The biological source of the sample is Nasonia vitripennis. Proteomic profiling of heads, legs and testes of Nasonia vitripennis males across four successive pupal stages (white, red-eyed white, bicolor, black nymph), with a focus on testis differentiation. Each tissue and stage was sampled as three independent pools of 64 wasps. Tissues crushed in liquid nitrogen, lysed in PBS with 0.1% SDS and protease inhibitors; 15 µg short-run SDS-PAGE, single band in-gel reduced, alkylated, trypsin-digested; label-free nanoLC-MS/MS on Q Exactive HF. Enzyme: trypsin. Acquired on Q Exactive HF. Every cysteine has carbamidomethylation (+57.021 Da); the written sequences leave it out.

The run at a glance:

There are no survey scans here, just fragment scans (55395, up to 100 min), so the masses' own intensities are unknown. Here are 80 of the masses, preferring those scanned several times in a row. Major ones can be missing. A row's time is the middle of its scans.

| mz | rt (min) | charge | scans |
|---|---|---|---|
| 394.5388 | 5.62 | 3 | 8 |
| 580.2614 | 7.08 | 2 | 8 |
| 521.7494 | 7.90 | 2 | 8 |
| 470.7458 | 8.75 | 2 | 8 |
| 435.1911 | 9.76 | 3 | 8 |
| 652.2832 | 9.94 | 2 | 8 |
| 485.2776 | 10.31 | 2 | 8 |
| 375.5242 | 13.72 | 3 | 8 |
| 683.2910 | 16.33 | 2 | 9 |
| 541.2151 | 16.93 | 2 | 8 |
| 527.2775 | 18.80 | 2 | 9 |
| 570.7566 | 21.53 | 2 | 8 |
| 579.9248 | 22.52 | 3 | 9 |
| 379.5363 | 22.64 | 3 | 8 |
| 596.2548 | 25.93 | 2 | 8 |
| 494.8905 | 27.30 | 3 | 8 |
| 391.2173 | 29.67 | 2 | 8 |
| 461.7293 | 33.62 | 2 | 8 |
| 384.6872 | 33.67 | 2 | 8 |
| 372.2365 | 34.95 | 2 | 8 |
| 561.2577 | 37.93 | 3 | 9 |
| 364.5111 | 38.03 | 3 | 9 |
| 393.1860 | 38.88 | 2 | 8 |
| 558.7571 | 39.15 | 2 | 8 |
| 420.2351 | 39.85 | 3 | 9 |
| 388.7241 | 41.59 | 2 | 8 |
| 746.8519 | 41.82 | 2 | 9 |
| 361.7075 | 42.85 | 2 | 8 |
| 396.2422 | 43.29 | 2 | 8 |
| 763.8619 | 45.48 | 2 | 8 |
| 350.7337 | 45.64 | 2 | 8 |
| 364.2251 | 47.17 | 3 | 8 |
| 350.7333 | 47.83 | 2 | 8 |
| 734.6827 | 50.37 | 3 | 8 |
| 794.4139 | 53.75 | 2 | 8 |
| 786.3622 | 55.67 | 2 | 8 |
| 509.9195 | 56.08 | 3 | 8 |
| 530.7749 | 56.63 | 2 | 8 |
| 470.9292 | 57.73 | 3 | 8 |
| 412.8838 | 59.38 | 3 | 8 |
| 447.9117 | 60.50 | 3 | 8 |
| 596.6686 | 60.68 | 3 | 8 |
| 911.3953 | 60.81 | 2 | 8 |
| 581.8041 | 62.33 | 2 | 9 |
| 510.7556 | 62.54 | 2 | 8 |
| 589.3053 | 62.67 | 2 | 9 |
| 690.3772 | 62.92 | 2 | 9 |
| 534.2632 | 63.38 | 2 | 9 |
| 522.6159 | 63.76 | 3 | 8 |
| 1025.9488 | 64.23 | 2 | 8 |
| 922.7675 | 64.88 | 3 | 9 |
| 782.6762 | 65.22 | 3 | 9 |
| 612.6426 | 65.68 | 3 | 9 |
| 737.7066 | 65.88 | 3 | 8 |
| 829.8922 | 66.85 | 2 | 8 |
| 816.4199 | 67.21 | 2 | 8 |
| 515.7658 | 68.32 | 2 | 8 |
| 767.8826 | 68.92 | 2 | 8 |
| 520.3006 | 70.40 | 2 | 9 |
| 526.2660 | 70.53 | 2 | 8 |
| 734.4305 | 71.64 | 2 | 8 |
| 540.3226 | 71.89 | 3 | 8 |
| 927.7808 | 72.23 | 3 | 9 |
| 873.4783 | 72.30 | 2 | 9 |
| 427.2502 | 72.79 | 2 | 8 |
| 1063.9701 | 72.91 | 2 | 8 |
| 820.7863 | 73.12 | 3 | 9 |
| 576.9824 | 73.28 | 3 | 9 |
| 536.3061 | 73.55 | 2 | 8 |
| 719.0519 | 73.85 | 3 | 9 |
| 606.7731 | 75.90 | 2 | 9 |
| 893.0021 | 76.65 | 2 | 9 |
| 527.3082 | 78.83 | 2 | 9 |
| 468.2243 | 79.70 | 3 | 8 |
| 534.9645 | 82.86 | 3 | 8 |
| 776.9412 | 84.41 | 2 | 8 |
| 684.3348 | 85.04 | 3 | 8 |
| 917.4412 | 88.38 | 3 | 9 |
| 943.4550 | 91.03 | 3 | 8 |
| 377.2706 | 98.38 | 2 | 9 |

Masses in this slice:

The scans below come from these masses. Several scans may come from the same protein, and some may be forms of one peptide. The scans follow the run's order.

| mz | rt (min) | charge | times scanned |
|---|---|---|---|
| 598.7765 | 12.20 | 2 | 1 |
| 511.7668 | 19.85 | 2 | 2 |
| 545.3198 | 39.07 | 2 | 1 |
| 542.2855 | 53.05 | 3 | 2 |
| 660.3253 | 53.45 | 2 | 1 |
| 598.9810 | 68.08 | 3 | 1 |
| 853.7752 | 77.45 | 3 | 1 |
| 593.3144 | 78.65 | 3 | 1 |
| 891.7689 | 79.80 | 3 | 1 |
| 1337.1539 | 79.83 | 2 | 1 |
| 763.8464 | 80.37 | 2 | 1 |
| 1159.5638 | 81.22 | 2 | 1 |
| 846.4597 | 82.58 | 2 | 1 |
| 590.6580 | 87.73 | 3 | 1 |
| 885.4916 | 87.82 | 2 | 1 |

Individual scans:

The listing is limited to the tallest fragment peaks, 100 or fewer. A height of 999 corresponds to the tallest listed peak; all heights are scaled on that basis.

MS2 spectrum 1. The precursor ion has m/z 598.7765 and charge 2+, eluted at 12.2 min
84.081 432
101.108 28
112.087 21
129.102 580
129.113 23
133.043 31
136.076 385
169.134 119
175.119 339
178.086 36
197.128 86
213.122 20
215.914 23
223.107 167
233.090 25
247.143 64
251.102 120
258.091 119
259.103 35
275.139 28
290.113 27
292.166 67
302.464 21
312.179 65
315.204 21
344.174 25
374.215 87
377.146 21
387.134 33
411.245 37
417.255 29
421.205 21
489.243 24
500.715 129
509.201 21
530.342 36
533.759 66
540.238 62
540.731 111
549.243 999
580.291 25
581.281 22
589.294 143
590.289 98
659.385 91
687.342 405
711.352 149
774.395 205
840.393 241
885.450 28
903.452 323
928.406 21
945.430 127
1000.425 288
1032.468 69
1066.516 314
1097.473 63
Peak annotations: 175.12 -> y1; 312.18 -> y2; 411.25 -> y3; 711.35 -> y6; 840.39 -> y7; 1000.43 -> y8; 500.72 -> y8²⁺; 1097.47 -> y9; 549.24 -> y9²⁺; 197.13 -> b2; 540.24 -> y9-H2O²⁺; 540.73 -> y9-NH3²⁺; 169.13 -> a2; 387.13 -> PCE internal; 112.09 -> immonium R-NH3; 129.11 -> immonium R; 133.04 -> immonium C(cam)
Call: VPCENGEVHR, probability 99%
From: Chitin-binding type-2 domain-containing protein (A0A7M7G9N8)
Likely co-fragmented peptide: KYEDEINKR, 2+, precursor 597.81. Ions: 292.17 -> b2; 417.26 -> y3; 421.21 -> b3; 530.34 -> y4; 659.39 -> y5; 903.45 -> y7; 1066.52 -> y8

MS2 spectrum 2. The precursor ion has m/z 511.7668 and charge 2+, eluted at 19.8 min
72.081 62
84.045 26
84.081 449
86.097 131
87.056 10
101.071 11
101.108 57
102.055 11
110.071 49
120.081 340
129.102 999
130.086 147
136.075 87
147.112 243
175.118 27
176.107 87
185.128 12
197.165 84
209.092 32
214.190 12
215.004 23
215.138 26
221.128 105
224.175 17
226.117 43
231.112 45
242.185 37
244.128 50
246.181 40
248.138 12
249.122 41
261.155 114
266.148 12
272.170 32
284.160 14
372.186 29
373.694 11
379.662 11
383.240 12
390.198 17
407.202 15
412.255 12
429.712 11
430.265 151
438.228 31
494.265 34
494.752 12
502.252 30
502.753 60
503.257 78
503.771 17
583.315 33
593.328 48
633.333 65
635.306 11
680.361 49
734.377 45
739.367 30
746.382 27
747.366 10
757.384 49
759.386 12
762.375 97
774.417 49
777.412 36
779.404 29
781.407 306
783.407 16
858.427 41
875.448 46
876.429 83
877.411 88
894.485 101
Peak annotations: 147.11 -> y1; 261.16 -> y2; 390.20 -> y3; 774.42 -> y6; 875.45 -> y7; 438.23 -> y7²⁺; 249.12 -> b2; 633.33 -> b5; 762.38 -> b6; 876.43 -> b7; 129.10 -> y1-H2O; 130.09 -> y1-NH3; 244.13 -> y2-NH3; 372.19 -> y3-H2O; 757.38 -> y6-NH3; 231.11 -> b2-H2O; 429.71 -> b7-H2O²⁺; 221.13 -> a2; 734.38 -> a6; 502.75 -> parent-H2O²⁺; 503.26 -> parent-NH3²⁺; 84.05 -> immonium E-H2O; 84.08 -> immonium K-NH3; 86.10 -> immonium L/I; 87.06 -> immonium N; 101.11 -> immonium K; 102.06 -> immonium E; 120.08 -> immonium F
Call: FTLRDENK, probability 99%
From: Eukaryotic peptide chain release factor GTP-binding subunit (A0A7M7GAN4)
Likely co-fragmented peptide: KITSYPSVK, 2+, precursor 511.80. Ions: 242.19 -> b2; 246.18 -> y2; 430.27 -> b4; 593.33 -> b5; 680.36 -> y6; 777.41 -> b7; 781.41 -> y7; 894.49 -> y8

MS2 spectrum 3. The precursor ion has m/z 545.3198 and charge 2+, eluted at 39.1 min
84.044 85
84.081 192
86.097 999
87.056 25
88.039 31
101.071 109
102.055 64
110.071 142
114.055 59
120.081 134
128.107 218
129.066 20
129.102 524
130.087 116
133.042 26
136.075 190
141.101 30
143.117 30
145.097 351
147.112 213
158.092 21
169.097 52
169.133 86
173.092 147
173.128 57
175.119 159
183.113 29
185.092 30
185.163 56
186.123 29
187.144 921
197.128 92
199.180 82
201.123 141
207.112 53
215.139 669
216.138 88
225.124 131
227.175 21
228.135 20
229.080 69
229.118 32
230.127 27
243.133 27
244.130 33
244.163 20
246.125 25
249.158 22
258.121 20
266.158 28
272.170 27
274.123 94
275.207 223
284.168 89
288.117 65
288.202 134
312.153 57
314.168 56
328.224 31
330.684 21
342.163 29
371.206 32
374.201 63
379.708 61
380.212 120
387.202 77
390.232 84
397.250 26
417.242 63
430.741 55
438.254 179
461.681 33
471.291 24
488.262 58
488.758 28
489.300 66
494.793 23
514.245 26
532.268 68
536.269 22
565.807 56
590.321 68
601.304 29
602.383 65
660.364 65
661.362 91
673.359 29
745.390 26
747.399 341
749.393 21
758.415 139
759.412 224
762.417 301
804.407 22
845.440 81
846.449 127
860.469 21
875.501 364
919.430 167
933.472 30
Peak annotations: 147.11 -> y1; 275.21 -> y2; 390.23 -> y3; 489.30 -> y4; 602.38 -> y5; 762.42 -> y6; 875.50 -> y7; 438.25 -> y7²⁺; 494.79 -> y8²⁺; 215.14 -> b2; 328.22 -> b3; 129.10 -> y1-H2O; 130.09 -> y1-NH3; 471.29 -> y4-H2O; 745.39 -> y6-NH3; 197.13 -> b2-H2O; 187.14 -> a2; 199.18 -> LI-CO internal; 227.18 -> LI internal; 244.13 -> DK internal; 246.13 -> IC-CO internal; 274.12 -> IC internal; 387.20 -> LIC internal; 84.08 -> immonium K-NH3; 86.10 -> immonium L/I; 88.04 -> immonium D; 133.04 -> immonium C(cam)
Call: TLICLVDKK, probability 99%
From: Eukaryotic peptide chain release factor GTP-binding subunit (A0A7M7GAN4)

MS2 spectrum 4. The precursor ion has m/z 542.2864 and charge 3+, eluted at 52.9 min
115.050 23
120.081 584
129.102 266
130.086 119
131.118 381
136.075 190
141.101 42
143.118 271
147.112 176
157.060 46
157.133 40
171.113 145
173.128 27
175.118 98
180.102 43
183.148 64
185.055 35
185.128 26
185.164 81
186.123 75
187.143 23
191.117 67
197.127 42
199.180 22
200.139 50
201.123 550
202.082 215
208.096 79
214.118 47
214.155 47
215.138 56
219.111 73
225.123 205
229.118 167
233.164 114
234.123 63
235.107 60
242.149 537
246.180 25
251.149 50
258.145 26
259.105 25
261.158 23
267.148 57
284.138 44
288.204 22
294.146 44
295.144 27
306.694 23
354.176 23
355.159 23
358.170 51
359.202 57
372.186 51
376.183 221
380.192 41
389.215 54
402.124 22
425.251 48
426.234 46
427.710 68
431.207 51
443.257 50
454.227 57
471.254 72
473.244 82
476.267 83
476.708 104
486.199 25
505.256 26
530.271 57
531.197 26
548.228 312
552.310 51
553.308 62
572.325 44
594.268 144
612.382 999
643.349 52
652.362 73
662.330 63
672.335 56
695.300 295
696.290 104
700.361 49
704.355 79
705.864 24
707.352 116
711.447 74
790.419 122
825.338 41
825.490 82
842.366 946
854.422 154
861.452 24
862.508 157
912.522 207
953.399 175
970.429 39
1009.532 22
Peak annotations: 147.11 -> y1; 553.31 -> y4; 652.36 -> y5; 862.51 -> y7; 1009.53 -> y8; 202.08 -> b2; 259.11 -> b3; 129.10 -> y1-H2O; 130.09 -> y1-NH3; 185.06 -> b2-NH3; 486.20 -> b5-NH3; 120.08 -> immonium F; 136.08 -> immonium Y
Call: SNGPFIM[+15.9949]PIVDKYK, probability 90%
From: Eukaryotic peptide chain release factor GTP-binding subunit (A0A7M7GAN4)
Likely co-fragmented peptide: LQFFGDNDK, 2+, precursor 542.26. Ions: 242.15 -> b2; 376.18 -> y3; 389.22 -> b3; 548.23 -> y5; 695.30 -> y6; 842.37 -> y7; 970.43 -> y8

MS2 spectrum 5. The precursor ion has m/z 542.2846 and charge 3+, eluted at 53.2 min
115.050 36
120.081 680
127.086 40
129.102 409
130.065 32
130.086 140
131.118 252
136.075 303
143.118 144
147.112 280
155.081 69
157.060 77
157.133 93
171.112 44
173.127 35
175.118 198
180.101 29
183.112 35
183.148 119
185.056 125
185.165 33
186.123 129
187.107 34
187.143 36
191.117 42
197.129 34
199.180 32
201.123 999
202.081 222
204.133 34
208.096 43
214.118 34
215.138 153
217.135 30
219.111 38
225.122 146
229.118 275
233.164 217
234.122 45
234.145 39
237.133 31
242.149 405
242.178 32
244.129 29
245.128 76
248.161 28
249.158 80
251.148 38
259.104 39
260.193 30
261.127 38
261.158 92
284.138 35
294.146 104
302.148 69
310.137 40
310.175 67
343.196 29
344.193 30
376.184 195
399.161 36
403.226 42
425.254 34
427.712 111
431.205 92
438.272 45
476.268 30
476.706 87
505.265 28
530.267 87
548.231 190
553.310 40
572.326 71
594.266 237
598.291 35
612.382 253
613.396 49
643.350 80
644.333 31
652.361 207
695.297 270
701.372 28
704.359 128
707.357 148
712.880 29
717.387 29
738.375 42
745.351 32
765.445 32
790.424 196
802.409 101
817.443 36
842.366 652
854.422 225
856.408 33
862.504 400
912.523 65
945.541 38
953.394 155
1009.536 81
The same precursor as scan 4 and at about the same time. The peaks in common include that scan's b2, b3, y1, y5, y7 and y8.
Peak annotations: 147.11 -> y1; 310.18 -> y2; 438.27 -> y3; 652.36 -> y5; 765.45 -> y6; 862.50 -> y7; 1009.54 -> y8; 505.27 -> y8²⁺; 202.08 -> b2; 259.10 -> b3; 129.10 -> y1-H2O; 130.09 -> y1-NH3; 945.54 -> y8-CH4SO; 553.31 -> y9-NH3²⁺; 185.06 -> b2-NH3; 598.29 -> b6-H2O; 302.15 -> GPF internal; 343.20 -> VDK internal; 120.08 -> immonium F; 136.08 -> immonium Y
Call: SNGPFIM[+15.9949]PIVDKYK, probability 99%
From: Eukaryotic peptide chain release factor GTP-binding subunit (A0A7M7GAN4)
Likely co-fragmented peptide: LQFFGDNDK, 2+, precursor 542.26. Ions: 242.15 -> b2; 376.18 -> y3; 548.23 -> y5; 695.30 -> y6; 842.37 -> y7

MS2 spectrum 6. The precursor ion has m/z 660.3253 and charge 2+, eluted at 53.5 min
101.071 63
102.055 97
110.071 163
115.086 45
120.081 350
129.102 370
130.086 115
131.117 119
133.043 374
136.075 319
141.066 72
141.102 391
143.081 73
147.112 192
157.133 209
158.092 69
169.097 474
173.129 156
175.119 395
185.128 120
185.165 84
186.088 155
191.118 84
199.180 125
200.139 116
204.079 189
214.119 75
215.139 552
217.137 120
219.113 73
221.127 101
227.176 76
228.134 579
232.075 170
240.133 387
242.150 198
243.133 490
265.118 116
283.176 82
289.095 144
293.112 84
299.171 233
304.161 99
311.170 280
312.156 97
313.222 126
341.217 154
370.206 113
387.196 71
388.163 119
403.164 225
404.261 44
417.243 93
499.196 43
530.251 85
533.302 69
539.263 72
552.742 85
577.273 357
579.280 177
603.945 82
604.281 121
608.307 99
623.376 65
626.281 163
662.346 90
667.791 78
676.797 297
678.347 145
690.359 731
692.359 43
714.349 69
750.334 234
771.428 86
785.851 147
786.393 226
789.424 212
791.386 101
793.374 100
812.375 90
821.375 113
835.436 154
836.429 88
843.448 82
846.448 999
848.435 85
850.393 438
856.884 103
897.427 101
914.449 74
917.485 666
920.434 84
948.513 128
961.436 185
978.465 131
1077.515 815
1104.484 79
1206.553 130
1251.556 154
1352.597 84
Peak annotations: 175.12 -> y1; 304.16 -> y2; 417.24 -> y3; 577.27 -> y4; 690.36 -> y5; 789.42 -> y6; 846.45 -> y7; 917.49 -> y8; 1077.52 -> y9; 539.26 -> y9²⁺; 1206.55 -> y10; 243.13 -> b2; 403.16 -> b3; 158.09 -> y1-NH3; 530.25 -> y9-H2O²⁺; 215.14 -> a2; 228.13 -> AGV internal; 289.10 -> CAG internal; 341.22 -> AGVI internal; 388.16 -> CAGV internal; 102.06 -> immonium E; 133.04 -> immonium C(cam)
Call: IECAGVICLER, probability 99%
From: Eukaryotic peptide chain release factor GTP-binding subunit (A0A7M7GAN4)

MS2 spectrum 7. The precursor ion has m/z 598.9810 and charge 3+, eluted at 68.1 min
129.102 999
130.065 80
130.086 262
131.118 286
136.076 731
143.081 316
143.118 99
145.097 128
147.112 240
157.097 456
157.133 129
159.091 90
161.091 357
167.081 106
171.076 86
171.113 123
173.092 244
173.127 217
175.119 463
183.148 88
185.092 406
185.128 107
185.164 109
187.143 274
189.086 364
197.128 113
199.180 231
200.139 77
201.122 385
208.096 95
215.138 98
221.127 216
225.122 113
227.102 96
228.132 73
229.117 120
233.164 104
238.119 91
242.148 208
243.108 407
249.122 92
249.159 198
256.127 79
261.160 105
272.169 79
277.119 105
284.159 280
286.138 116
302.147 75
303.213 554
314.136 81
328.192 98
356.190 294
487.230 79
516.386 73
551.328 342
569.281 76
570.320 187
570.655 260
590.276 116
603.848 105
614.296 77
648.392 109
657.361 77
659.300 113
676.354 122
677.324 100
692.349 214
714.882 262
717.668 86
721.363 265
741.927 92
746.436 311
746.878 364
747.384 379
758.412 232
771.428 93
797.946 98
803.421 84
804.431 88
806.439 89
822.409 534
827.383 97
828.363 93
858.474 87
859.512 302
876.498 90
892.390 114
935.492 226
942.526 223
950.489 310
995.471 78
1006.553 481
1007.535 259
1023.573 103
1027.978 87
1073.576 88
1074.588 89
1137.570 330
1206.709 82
Peak annotations: 175.12 -> y1; 303.21 -> y2; 721.36 -> y6; 822.41 -> y7; 935.49 -> y8; 1137.57 -> y10; 569.28 -> y10²⁺; 746.88 -> y14²⁺; 803.42 -> y15²⁺; 189.09 -> b2; 657.36 -> b7; 1073.58 -> b11; 758.41 -> y7-CH4SO; 942.53 -> y9-CH4SO; 714.88 -> y14-CH4SO²⁺; 771.43 -> y15-CH4SO²⁺; 171.08 -> b2-H2O; 284.16 -> b3-H2O; 161.09 -> a2; 228.13 -> IGG internal; 243.11 -> GGQ internal; 356.19 -> IGGQ internal; 747.38 -> y14²⁺ iso1; 1074.59 -> b11 iso1
Call: STIGGQIMALTGM[+15.9949]VDKR via the M+1 peak, probability 99%
From: Eukaryotic peptide chain release factor GTP-binding subunit (A0A7M7GAN4)

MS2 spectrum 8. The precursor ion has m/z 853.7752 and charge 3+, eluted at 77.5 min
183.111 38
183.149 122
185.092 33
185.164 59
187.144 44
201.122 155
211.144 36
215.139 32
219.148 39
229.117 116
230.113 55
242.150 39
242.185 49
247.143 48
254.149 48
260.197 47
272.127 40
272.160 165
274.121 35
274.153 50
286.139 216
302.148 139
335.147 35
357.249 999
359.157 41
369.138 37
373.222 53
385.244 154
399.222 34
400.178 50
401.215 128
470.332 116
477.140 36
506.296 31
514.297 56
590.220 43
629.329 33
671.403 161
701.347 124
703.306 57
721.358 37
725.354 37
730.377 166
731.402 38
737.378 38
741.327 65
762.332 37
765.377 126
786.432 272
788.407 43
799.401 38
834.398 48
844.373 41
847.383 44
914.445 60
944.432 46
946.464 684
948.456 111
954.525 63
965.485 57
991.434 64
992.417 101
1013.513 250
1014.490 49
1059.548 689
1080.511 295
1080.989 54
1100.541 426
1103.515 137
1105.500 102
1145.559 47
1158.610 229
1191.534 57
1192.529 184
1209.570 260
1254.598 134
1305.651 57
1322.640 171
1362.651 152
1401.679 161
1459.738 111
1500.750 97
Peak annotations: 260.20 -> y2; 357.25 -> y3; 470.33 -> y4; 671.40 -> y6; 786.43 -> y7; 946.46 -> y8; 1059.55 -> y9; 1158.61 -> y10; 1459.74 -> y13; 730.38 -> y13²⁺; 242.19 -> b2; 914.45 -> b8; 1013.51 -> b9; 1100.54 -> b10; 1254.60 -> b12; 1401.68 -> b13; 701.35 -> b13²⁺; 1500.75 -> b14; 765.38 -> y14-NH3²⁺; 183.15 -> IP-CO internal; 185.09 -> SP internal; 211.14 -> IP internal; 219.15 -> FV-CO internal; 247.14 -> FV internal; 274.12 -> LC internal; 302.15 -> PGF internal; 401.22 -> PGFV internal; 477.14 -> CDSN internal; 514.30 -> PGFVL internal
Call: LKGIEEEDVSPGFVLCDSNIPIK, probability 99%
From: Eukaryotic peptide chain release factor GTP-binding subunit (A0A7M7GAN4)

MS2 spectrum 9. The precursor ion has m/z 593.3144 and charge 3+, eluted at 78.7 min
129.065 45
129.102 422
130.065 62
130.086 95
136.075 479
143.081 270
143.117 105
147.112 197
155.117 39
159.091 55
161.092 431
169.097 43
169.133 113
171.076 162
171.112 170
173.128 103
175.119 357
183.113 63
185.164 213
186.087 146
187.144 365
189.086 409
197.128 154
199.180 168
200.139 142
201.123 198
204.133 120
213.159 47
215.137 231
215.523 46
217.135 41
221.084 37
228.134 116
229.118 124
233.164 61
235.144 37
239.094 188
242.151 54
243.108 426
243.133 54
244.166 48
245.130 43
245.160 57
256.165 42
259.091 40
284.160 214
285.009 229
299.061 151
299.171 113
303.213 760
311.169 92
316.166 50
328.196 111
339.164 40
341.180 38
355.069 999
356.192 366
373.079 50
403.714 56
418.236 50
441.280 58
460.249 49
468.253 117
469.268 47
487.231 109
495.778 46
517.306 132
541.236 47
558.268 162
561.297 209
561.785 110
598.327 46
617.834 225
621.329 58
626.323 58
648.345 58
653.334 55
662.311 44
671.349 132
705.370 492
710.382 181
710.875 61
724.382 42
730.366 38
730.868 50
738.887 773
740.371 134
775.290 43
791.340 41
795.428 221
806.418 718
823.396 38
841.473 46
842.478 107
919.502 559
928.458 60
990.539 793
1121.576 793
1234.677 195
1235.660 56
Peak annotations: 175.12 -> y1; 303.21 -> y2; 418.24 -> y3; 517.31 -> y4; 648.35 -> y5; 705.37 -> y6; 806.42 -> y7; 403.71 -> y7²⁺; 919.50 -> y8; 460.25 -> y8²⁺; 990.54 -> y9; 495.78 -> y9²⁺; 1121.58 -> y10; 561.30 -> y10²⁺; 1234.68 -> y11; 617.83 -> y11²⁺; 710.38 -> y13²⁺; 738.89 -> y14²⁺; 795.43 -> y15²⁺; 189.09 -> b2; 316.17 -> y5-NH3²⁺; 730.37 -> y14-NH3²⁺; 171.08 -> b2-H2O; 284.16 -> b3-H2O; 341.18 -> b4-H2O; 161.09 -> a2; 143.12 -> IG-CO internal; 171.11 -> IG internal; 186.09 -> GQ internal; 187.14 -> TI-CO internal; 197.13 -> TI-H2O internal; 215.14 -> TI internal; 217.14 -> IM-CO internal; 228.13 -> IGG internal; 242.15 -> QI internal; 243.11 -> GGQ internal; 245.13 -> IM internal; 299.17 -> GQI internal; 356.19 -> IGGQ internal; 730.87 -> y14-NH3²⁺ iso1
Call: STIGGQIMALTGMVDKR, probability 99%
From: Eukaryotic peptide chain release factor GTP-binding subunit (A0A7M7GAN4)

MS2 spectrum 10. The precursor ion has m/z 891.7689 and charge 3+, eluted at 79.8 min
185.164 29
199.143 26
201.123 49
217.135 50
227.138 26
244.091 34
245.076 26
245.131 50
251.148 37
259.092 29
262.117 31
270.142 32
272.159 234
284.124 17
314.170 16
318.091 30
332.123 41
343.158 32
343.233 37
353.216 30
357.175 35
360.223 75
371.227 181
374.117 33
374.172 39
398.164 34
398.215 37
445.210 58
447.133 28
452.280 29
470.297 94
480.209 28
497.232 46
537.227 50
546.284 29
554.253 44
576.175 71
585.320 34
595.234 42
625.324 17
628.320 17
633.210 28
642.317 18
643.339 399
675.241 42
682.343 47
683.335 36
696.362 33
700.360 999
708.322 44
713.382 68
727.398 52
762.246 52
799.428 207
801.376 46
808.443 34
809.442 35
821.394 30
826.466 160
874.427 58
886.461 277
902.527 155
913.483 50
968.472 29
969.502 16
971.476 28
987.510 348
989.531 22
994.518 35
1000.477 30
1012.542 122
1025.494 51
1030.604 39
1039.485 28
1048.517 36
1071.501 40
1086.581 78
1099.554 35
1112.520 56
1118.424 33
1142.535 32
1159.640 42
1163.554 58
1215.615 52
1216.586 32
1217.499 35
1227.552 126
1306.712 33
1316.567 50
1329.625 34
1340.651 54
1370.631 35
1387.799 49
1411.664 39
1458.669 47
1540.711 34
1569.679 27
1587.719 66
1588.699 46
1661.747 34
Peak annotations: 360.22 -> y3; 546.28 -> y5; 643.34 -> y6; 700.36 -> y7; 799.43 -> y8; 886.46 -> y9; 987.51 -> y10; 1086.58 -> y11; 1215.62 -> y12; 1661.75 -> y16; 801.38 -> y22³⁺; 272.16 -> b3; 371.23 -> b4; 470.30 -> b5; 585.32 -> b6; 713.38 -> b7; 826.47 -> b8; 1012.54 -> b9; 1329.63 -> b12; 1458.67 -> b13; 1587.72 -> b14; 625.32 -> y6-H2O; 682.34 -> y7-H2O; 683.34 -> y7-NH3; 969.50 -> y10-H2O; 353.22 -> b4-H2O; 452.28 -> b5-H2O; 696.36 -> b7-NH3; 809.44 -> b8-NH3; 343.23 -> a4; 199.14 -> VV internal; 201.12 -> VT internal; 244.09 -> DQ internal; 245.08 -> DE internal; 259.09 -> EE internal; 284.12 -> PGE internal; 314.17 -> VVD internal; 318.09 -> SDD internal; 343.16 -> VDQ internal; 357.18 -> DQL internal; 374.12 -> DEE internal; 398.16 -> PGEN internal; 447.13 -> SDDE internal; 497.23 -> PGENV internal
Call: TAVVVDQLWSDDEEVTSVGPGENVK, probability 99%
From: Eukaryotic peptide chain release factor GTP-binding subunit (A0A7M7GAN4)

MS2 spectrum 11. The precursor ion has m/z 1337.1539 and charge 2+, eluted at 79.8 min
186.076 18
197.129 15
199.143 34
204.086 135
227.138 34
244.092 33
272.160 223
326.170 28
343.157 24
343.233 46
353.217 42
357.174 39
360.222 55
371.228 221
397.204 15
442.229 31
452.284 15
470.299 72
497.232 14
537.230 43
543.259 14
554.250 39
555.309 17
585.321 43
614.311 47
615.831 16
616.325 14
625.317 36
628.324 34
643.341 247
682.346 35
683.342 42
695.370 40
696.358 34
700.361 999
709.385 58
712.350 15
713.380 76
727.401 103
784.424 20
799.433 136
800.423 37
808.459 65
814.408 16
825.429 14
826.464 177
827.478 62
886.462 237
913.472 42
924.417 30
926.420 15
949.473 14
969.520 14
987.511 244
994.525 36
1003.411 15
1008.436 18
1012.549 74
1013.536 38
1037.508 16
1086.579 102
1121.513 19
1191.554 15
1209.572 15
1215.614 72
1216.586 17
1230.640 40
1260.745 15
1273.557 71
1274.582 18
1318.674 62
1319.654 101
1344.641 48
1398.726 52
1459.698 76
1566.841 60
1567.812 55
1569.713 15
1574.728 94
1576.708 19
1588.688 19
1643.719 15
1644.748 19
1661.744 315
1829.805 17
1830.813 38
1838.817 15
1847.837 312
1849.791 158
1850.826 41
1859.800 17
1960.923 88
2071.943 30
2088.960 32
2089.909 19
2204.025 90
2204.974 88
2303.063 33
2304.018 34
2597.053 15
Same neutral mass as scan 10, at another charge and at about the same time. The peaks in common include that scan's y6, y7, y8, y9, y10, y11, y12 and y16.
Peak annotations: 360.22 -> y3; 643.34 -> y6; 700.36 -> y7; 799.43 -> y8; 886.46 -> y9; 987.51 -> y10; 1086.58 -> y11; 1215.61 -> y12; 1344.64 -> y13; 1459.70 -> y14; 1574.73 -> y15; 1661.74 -> y16; 1847.84 -> y17; 924.42 -> y17²⁺; 1960.92 -> y18; 2088.96 -> y19; 2204.03 -> y20; 2303.06 -> y21; 272.16 -> b3; 371.23 -> b4; 470.30 -> b5; 585.32 -> b6; 713.38 -> b7; 826.46 -> b8; 1012.55 -> b9; 682.35 -> y7-H2O; 683.34 -> y7-NH3; 1643.72 -> y16-H2O; 1644.75 -> y16-NH3; 1829.81 -> y17-H2O; 1830.81 -> y17-NH3; 2071.94 -> y19-NH3; 353.22 -> b4-H2O; 452.28 -> b5-H2O; 695.37 -> b7-H2O; 696.36 -> b7-NH3; 808.46 -> b8-H2O; 994.53 -> b9-H2O; 1569.71 -> b14-H2O; 343.23 -> a4; 199.14 -> VV internal; 244.09 -> DQ internal; 357.17 -> DQL internal; 442.23 -> VVDQ internal; 497.23 -> PGENV internal; 543.26 -> DQLW internal
Call: TAVVVDQLWSDDEEVTSVGPGENVK, probability 99%
From: Eukaryotic peptide chain release factor GTP-binding subunit (A0A7M7GAN4)

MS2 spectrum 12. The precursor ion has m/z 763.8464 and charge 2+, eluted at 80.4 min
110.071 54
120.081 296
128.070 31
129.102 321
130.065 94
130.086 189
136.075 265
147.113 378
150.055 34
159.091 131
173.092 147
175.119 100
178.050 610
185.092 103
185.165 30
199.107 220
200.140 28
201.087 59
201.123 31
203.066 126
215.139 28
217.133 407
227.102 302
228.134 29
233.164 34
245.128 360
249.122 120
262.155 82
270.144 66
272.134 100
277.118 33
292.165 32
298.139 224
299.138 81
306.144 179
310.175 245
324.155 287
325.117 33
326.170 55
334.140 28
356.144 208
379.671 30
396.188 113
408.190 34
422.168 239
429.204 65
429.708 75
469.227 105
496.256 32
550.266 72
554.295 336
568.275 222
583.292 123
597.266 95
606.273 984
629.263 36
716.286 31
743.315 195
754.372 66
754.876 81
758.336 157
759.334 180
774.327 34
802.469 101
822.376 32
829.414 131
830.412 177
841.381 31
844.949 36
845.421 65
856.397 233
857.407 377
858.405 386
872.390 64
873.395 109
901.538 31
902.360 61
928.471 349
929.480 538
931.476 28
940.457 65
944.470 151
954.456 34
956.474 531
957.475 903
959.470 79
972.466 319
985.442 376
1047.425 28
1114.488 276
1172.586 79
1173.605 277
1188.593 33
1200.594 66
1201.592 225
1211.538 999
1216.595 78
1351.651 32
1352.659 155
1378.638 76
Peak annotations: 147.11 -> y1; 310.18 -> y2; 496.26 -> y3; 583.29 -> y4; 743.32 -> y5; 856.40 -> y6; 985.44 -> y7; 1114.49 -> y8; 1211.54 -> y9; 606.27 -> y9²⁺; 203.07 -> b2; 129.10 -> y1-H2O; 130.09 -> y1-NH3; 292.17 -> y2-H2O; 597.27 -> y9-H2O²⁺; 298.14 -> b3-H2O; 356.14 -> PEE internal; 469.23 -> IPEE internal; 629.26 -> PEELC internal; 716.29 -> PEELCS internal; 136.08 -> immonium Y; 159.09 -> immonium W
Call: DSIPEELCSWYK, probability 99%
From: Eukaryotic peptide chain release factor GTP-binding subunit (A0A7M7GAN4)

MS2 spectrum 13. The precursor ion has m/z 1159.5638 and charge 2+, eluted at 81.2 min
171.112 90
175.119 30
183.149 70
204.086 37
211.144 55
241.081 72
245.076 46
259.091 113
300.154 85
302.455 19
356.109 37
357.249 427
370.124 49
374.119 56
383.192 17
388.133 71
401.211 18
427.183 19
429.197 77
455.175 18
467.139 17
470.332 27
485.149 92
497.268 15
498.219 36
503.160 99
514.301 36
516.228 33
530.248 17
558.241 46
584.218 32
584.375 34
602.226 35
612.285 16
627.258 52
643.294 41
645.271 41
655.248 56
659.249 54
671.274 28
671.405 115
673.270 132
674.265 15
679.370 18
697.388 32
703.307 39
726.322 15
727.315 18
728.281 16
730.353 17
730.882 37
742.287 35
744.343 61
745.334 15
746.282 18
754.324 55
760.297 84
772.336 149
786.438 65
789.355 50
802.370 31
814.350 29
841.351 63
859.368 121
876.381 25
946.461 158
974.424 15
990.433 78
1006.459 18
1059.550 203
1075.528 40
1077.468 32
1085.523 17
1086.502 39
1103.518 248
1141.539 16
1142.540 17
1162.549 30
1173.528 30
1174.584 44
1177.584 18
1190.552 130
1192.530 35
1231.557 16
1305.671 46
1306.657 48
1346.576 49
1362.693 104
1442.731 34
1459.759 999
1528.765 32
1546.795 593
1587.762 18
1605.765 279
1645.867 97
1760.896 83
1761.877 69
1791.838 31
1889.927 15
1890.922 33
Relative to scan 8, the neutral mass is about 241.19 Da lighter. The peaks in common include scan 8's y3, y4, y6, y7, y8, y9 and y13. Moved by the same mass: scan 8's b8 to 673.27 (b6 here), b9 to 772.34 (b7 here), b10 to 859.37 (b8 here).
Peak annotations: 357.25 -> y3; 470.33 -> y4; 584.38 -> y5; 671.41 -> y6; 786.44 -> y7; 946.46 -> y8; 1059.55 -> y9; 1305.67 -> y11; 1362.69 -> y12; 1459.76 -> y13; 1546.80 -> y14; 1645.87 -> y15; 1760.90 -> y16; 1889.93 -> y17; 171.11 -> b2; 300.15 -> b3; 429.20 -> b4; 558.24 -> b5; 673.27 -> b6; 772.34 -> b7; 859.37 -> b8; 1442.73 -> y13-NH3; 1528.77 -> y14-H2O; 655.25 -> b6-H2O; 754.32 -> b7-H2O; 841.35 -> b8-H2O; 530.25 -> a5; 645.27 -> a6; 744.34 -> a7; 183.15 -> IP-CO internal; 211.14 -> IP internal; 241.08 -> EE-H2O internal; 245.08 -> ED internal; 259.09 -> EE internal; 356.11 -> EED-H2O internal; 370.12 -> EEE-H2O internal; 374.12 -> EED internal; 388.13 -> EEE internal; 503.16 -> EEED internal; 514.30 -> PGFVL internal; 1890.92 -> y17 iso1
Call: GIEEEDVSPGFVLCDSNIPIK, probability 99%
From: Eukaryotic peptide chain release factor GTP-binding subunit (A0A7M7GAN4)

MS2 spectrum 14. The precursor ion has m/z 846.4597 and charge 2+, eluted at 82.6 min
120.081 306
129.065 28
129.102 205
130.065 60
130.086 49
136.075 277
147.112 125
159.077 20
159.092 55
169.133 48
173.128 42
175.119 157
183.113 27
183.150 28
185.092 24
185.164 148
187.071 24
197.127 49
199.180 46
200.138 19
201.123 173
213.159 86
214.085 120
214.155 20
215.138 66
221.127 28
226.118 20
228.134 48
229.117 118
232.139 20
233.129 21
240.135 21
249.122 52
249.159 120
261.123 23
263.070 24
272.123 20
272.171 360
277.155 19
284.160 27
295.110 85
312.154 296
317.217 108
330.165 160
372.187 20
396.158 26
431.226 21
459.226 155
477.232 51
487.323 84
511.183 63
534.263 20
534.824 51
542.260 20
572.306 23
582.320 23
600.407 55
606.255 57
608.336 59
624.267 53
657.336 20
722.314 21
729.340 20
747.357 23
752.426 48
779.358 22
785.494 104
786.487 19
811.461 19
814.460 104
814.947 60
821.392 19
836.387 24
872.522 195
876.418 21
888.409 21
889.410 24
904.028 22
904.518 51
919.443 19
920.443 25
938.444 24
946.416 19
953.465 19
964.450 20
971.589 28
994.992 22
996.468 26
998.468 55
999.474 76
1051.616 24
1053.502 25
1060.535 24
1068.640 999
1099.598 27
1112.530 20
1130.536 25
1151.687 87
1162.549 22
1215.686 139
Peak annotations: 147.11 -> y1; 317.22 -> y3; 487.32 -> y5; 600.41 -> y6; 785.49 -> y8; 872.52 -> y9; 971.59 -> y10; 1068.64 -> y11; 534.82 -> y11²⁺; 1215.69 -> y12; 608.34 -> y12²⁺; 229.12 -> b2; 330.17 -> b3; 477.23 -> b4; 624.27 -> b5; 964.45 -> b9; 129.10 -> y1-H2O; 130.09 -> y1-NH3; 1051.62 -> y11-NH3; 312.15 -> b3-H2O; 459.23 -> b4-H2O; 606.26 -> b5-H2O; 889.41 -> b8-H2O; 946.42 -> b9-H2O; 201.12 -> a2; 814.46 -> parent-CH4SO²⁺; 169.13 -> PV-CO internal; 197.13 -> PV internal; 215.14 -> LT internal; 221.13 -> TF-CO internal; 228.13 -> GIG internal; 249.12 -> TF internal; 284.16 -> PVS internal; 295.11 -> FM[+15.9949] internal; 372.19 -> VSGQ internal; 396.16 -> TFM[+15.9949] internal; 582.32 -> PVSGQL internal; 120.08 -> immonium F
Call: DLTFM[+15.9949]PVSGQLGIGLK, probability 99%
From: Eukaryotic peptide chain release factor GTP-binding subunit (A0A7M7GAN4)

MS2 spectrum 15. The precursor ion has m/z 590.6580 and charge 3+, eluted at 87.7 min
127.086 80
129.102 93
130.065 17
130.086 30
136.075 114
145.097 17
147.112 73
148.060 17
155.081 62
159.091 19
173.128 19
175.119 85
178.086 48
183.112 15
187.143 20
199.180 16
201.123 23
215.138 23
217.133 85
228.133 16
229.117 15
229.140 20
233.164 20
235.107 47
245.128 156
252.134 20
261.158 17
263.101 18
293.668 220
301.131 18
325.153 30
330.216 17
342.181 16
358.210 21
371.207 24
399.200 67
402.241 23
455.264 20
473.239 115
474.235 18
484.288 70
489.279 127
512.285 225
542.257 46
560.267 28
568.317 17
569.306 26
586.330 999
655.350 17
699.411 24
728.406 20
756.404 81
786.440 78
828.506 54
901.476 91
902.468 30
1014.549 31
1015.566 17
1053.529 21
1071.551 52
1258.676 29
Peak annotations: 175.12 -> y1; 402.24 -> y3; 489.28 -> y4; 586.33 -> y5; 293.67 -> y5²⁺; 699.41 -> y6; 786.44 -> y7; 901.48 -> y8; 1014.55 -> y9; 1258.68 -> y11; 155.08 -> b2; 252.13 -> b3; 399.20 -> b4; 512.29 -> b5; 756.40 -> b7; 1071.55 -> b10; 568.32 -> y5-H2O; 569.31 -> y5-NH3; 1053.53 -> b10-H2O; 127.09 -> a2; 371.21 -> a4; 484.29 -> a5; 728.41 -> a7; 173.13 -> SL-CO internal; 183.11 -> SL-H2O internal; 201.12 -> SL internal; 217.13 -> PF-CO internal; 228.13 -> LN internal; 229.12 -> ID internal; 233.16 -> FI-CO internal; 245.13 -> PF internal; 261.16 -> FI internal; 342.18 -> PPF internal; 358.21 -> PFI internal; 455.26 -> PPFI internal; 473.24 -> PFID internal; 560.27 -> PFIDS internal
Call: GPPFIPFIDSLPSLNR, probability 99%
From: Eukaryotic peptide chain release factor GTP-binding subunit (A0A7M7GAN4)

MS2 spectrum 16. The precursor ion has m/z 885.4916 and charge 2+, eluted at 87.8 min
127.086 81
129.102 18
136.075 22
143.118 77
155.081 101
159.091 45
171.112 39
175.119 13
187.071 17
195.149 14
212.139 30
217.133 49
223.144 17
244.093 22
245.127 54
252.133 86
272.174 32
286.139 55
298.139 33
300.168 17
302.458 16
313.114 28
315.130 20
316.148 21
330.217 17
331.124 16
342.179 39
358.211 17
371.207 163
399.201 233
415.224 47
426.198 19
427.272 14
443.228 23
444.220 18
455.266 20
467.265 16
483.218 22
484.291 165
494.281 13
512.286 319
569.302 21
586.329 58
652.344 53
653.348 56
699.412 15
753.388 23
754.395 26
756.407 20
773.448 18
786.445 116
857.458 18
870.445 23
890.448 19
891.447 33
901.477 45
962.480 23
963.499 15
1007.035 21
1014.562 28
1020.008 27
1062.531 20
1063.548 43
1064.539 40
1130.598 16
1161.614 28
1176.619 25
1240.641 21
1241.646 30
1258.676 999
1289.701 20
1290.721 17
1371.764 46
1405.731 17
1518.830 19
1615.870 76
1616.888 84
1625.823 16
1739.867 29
The same neutral mass as scan 15, at another charge and at about the same time. Recurring here: scan 15's b7, y1, y5, y6, y7, y8, y9 and y11.
Peak annotations: 175.12 -> y1; 586.33 -> y5; 699.41 -> y6; 786.45 -> y7; 901.48 -> y8; 1014.56 -> y9; 1161.61 -> y10; 1258.68 -> y11; 1371.76 -> y12; 1518.83 -> y13; 1615.87 -> y14; 155.08 -> b2; 252.13 -> b3; 399.20 -> b4; 512.29 -> b5; 756.41 -> b7; 569.30 -> y5-NH3; 1241.65 -> y11-NH3; 494.28 -> b5-H2O; 127.09 -> a2; 371.21 -> a4; 484.29 -> a5; 217.13 -> PF-CO internal; 245.13 -> PF internal; 298.14 -> IDS-H2O internal; 316.15 -> IDS internal; 342.18 -> PPF internal; 358.21 -> PFI internal; 455.27 -> PPFI internal
Call: GPPFIPFIDSLPSLNR, probability 90%
From: Eukaryotic peptide chain release factor GTP-binding subunit (A0A7M7GAN4)

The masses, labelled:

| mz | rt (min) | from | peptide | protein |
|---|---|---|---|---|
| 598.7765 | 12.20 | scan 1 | VPCENGEVHR | Chitin-binding type-2 domain-containing protein (A0A7M7G9N8) |
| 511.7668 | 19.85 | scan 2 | FTLRDENK | Eukaryotic peptide chain release factor GTP-binding subunit (A0A7M7GAN4) |
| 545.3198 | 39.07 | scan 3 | TLICLVDKK | Eukaryotic peptide chain release factor GTP-binding subunit (A0A7M7GAN4) |
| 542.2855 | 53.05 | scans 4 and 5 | SNGPFIM[+15.9949]PIVDKYK | Eukaryotic peptide chain release factor GTP-binding subunit (A0A7M7GAN4) |
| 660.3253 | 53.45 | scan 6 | IECAGVICLER | Eukaryotic peptide chain release factor GTP-binding subunit (A0A7M7GAN4) |
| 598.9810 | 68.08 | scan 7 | STIGGQIMALTGM[+15.9949]VDKR via the M+1 peak | Eukaryotic peptide chain release factor GTP-binding subunit (A0A7M7GAN4) |
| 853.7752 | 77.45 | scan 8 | LKGIEEEDVSPGFVLCDSNIPIK | Eukaryotic peptide chain release factor GTP-binding subunit (A0A7M7GAN4) |
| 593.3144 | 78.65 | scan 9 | STIGGQIMALTGMVDKR | Eukaryotic peptide chain release factor GTP-binding subunit (A0A7M7GAN4) |
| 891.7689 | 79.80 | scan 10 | TAVVVDQLWSDDEEVTSVGPGENVK | Eukaryotic peptide chain release factor GTP-binding subunit (A0A7M7GAN4) |
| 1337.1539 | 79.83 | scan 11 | TAVVVDQLWSDDEEVTSVGPGENVK | Eukaryotic peptide chain release factor GTP-binding subunit (A0A7M7GAN4) |
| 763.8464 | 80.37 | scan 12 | DSIPEELCSWYK | Eukaryotic peptide chain release factor GTP-binding subunit (A0A7M7GAN4) |
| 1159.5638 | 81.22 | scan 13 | GIEEEDVSPGFVLCDSNIPIK | Eukaryotic peptide chain release factor GTP-binding subunit (A0A7M7GAN4) |
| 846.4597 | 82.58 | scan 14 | DLTFM[+15.9949]PVSGQLGIGLK | Eukaryotic peptide chain release factor GTP-binding subunit (A0A7M7GAN4) |
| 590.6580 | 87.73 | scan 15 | GPPFIPFIDSLPSLNR | Eukaryotic peptide chain release factor GTP-binding subunit (A0A7M7GAN4) |
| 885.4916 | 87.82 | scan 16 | GPPFIPFIDSLPSLNR | Eukaryotic peptide chain release factor GTP-binding subunit (A0A7M7GAN4) |

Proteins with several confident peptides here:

- Scans 2, 3, 4, 5, 6, 7, 8, 9, 10, 11, 12, 13, 14, 15 and 16: 11 peptides of Eukaryotic peptide chain release factor GTP-binding subunit (A0A7M7GAN4). These scans cover residues 242-258, 409-452, 454-467, 495-519, 522-544, 583-591, 613-623 and 633-640 of its 652 residues.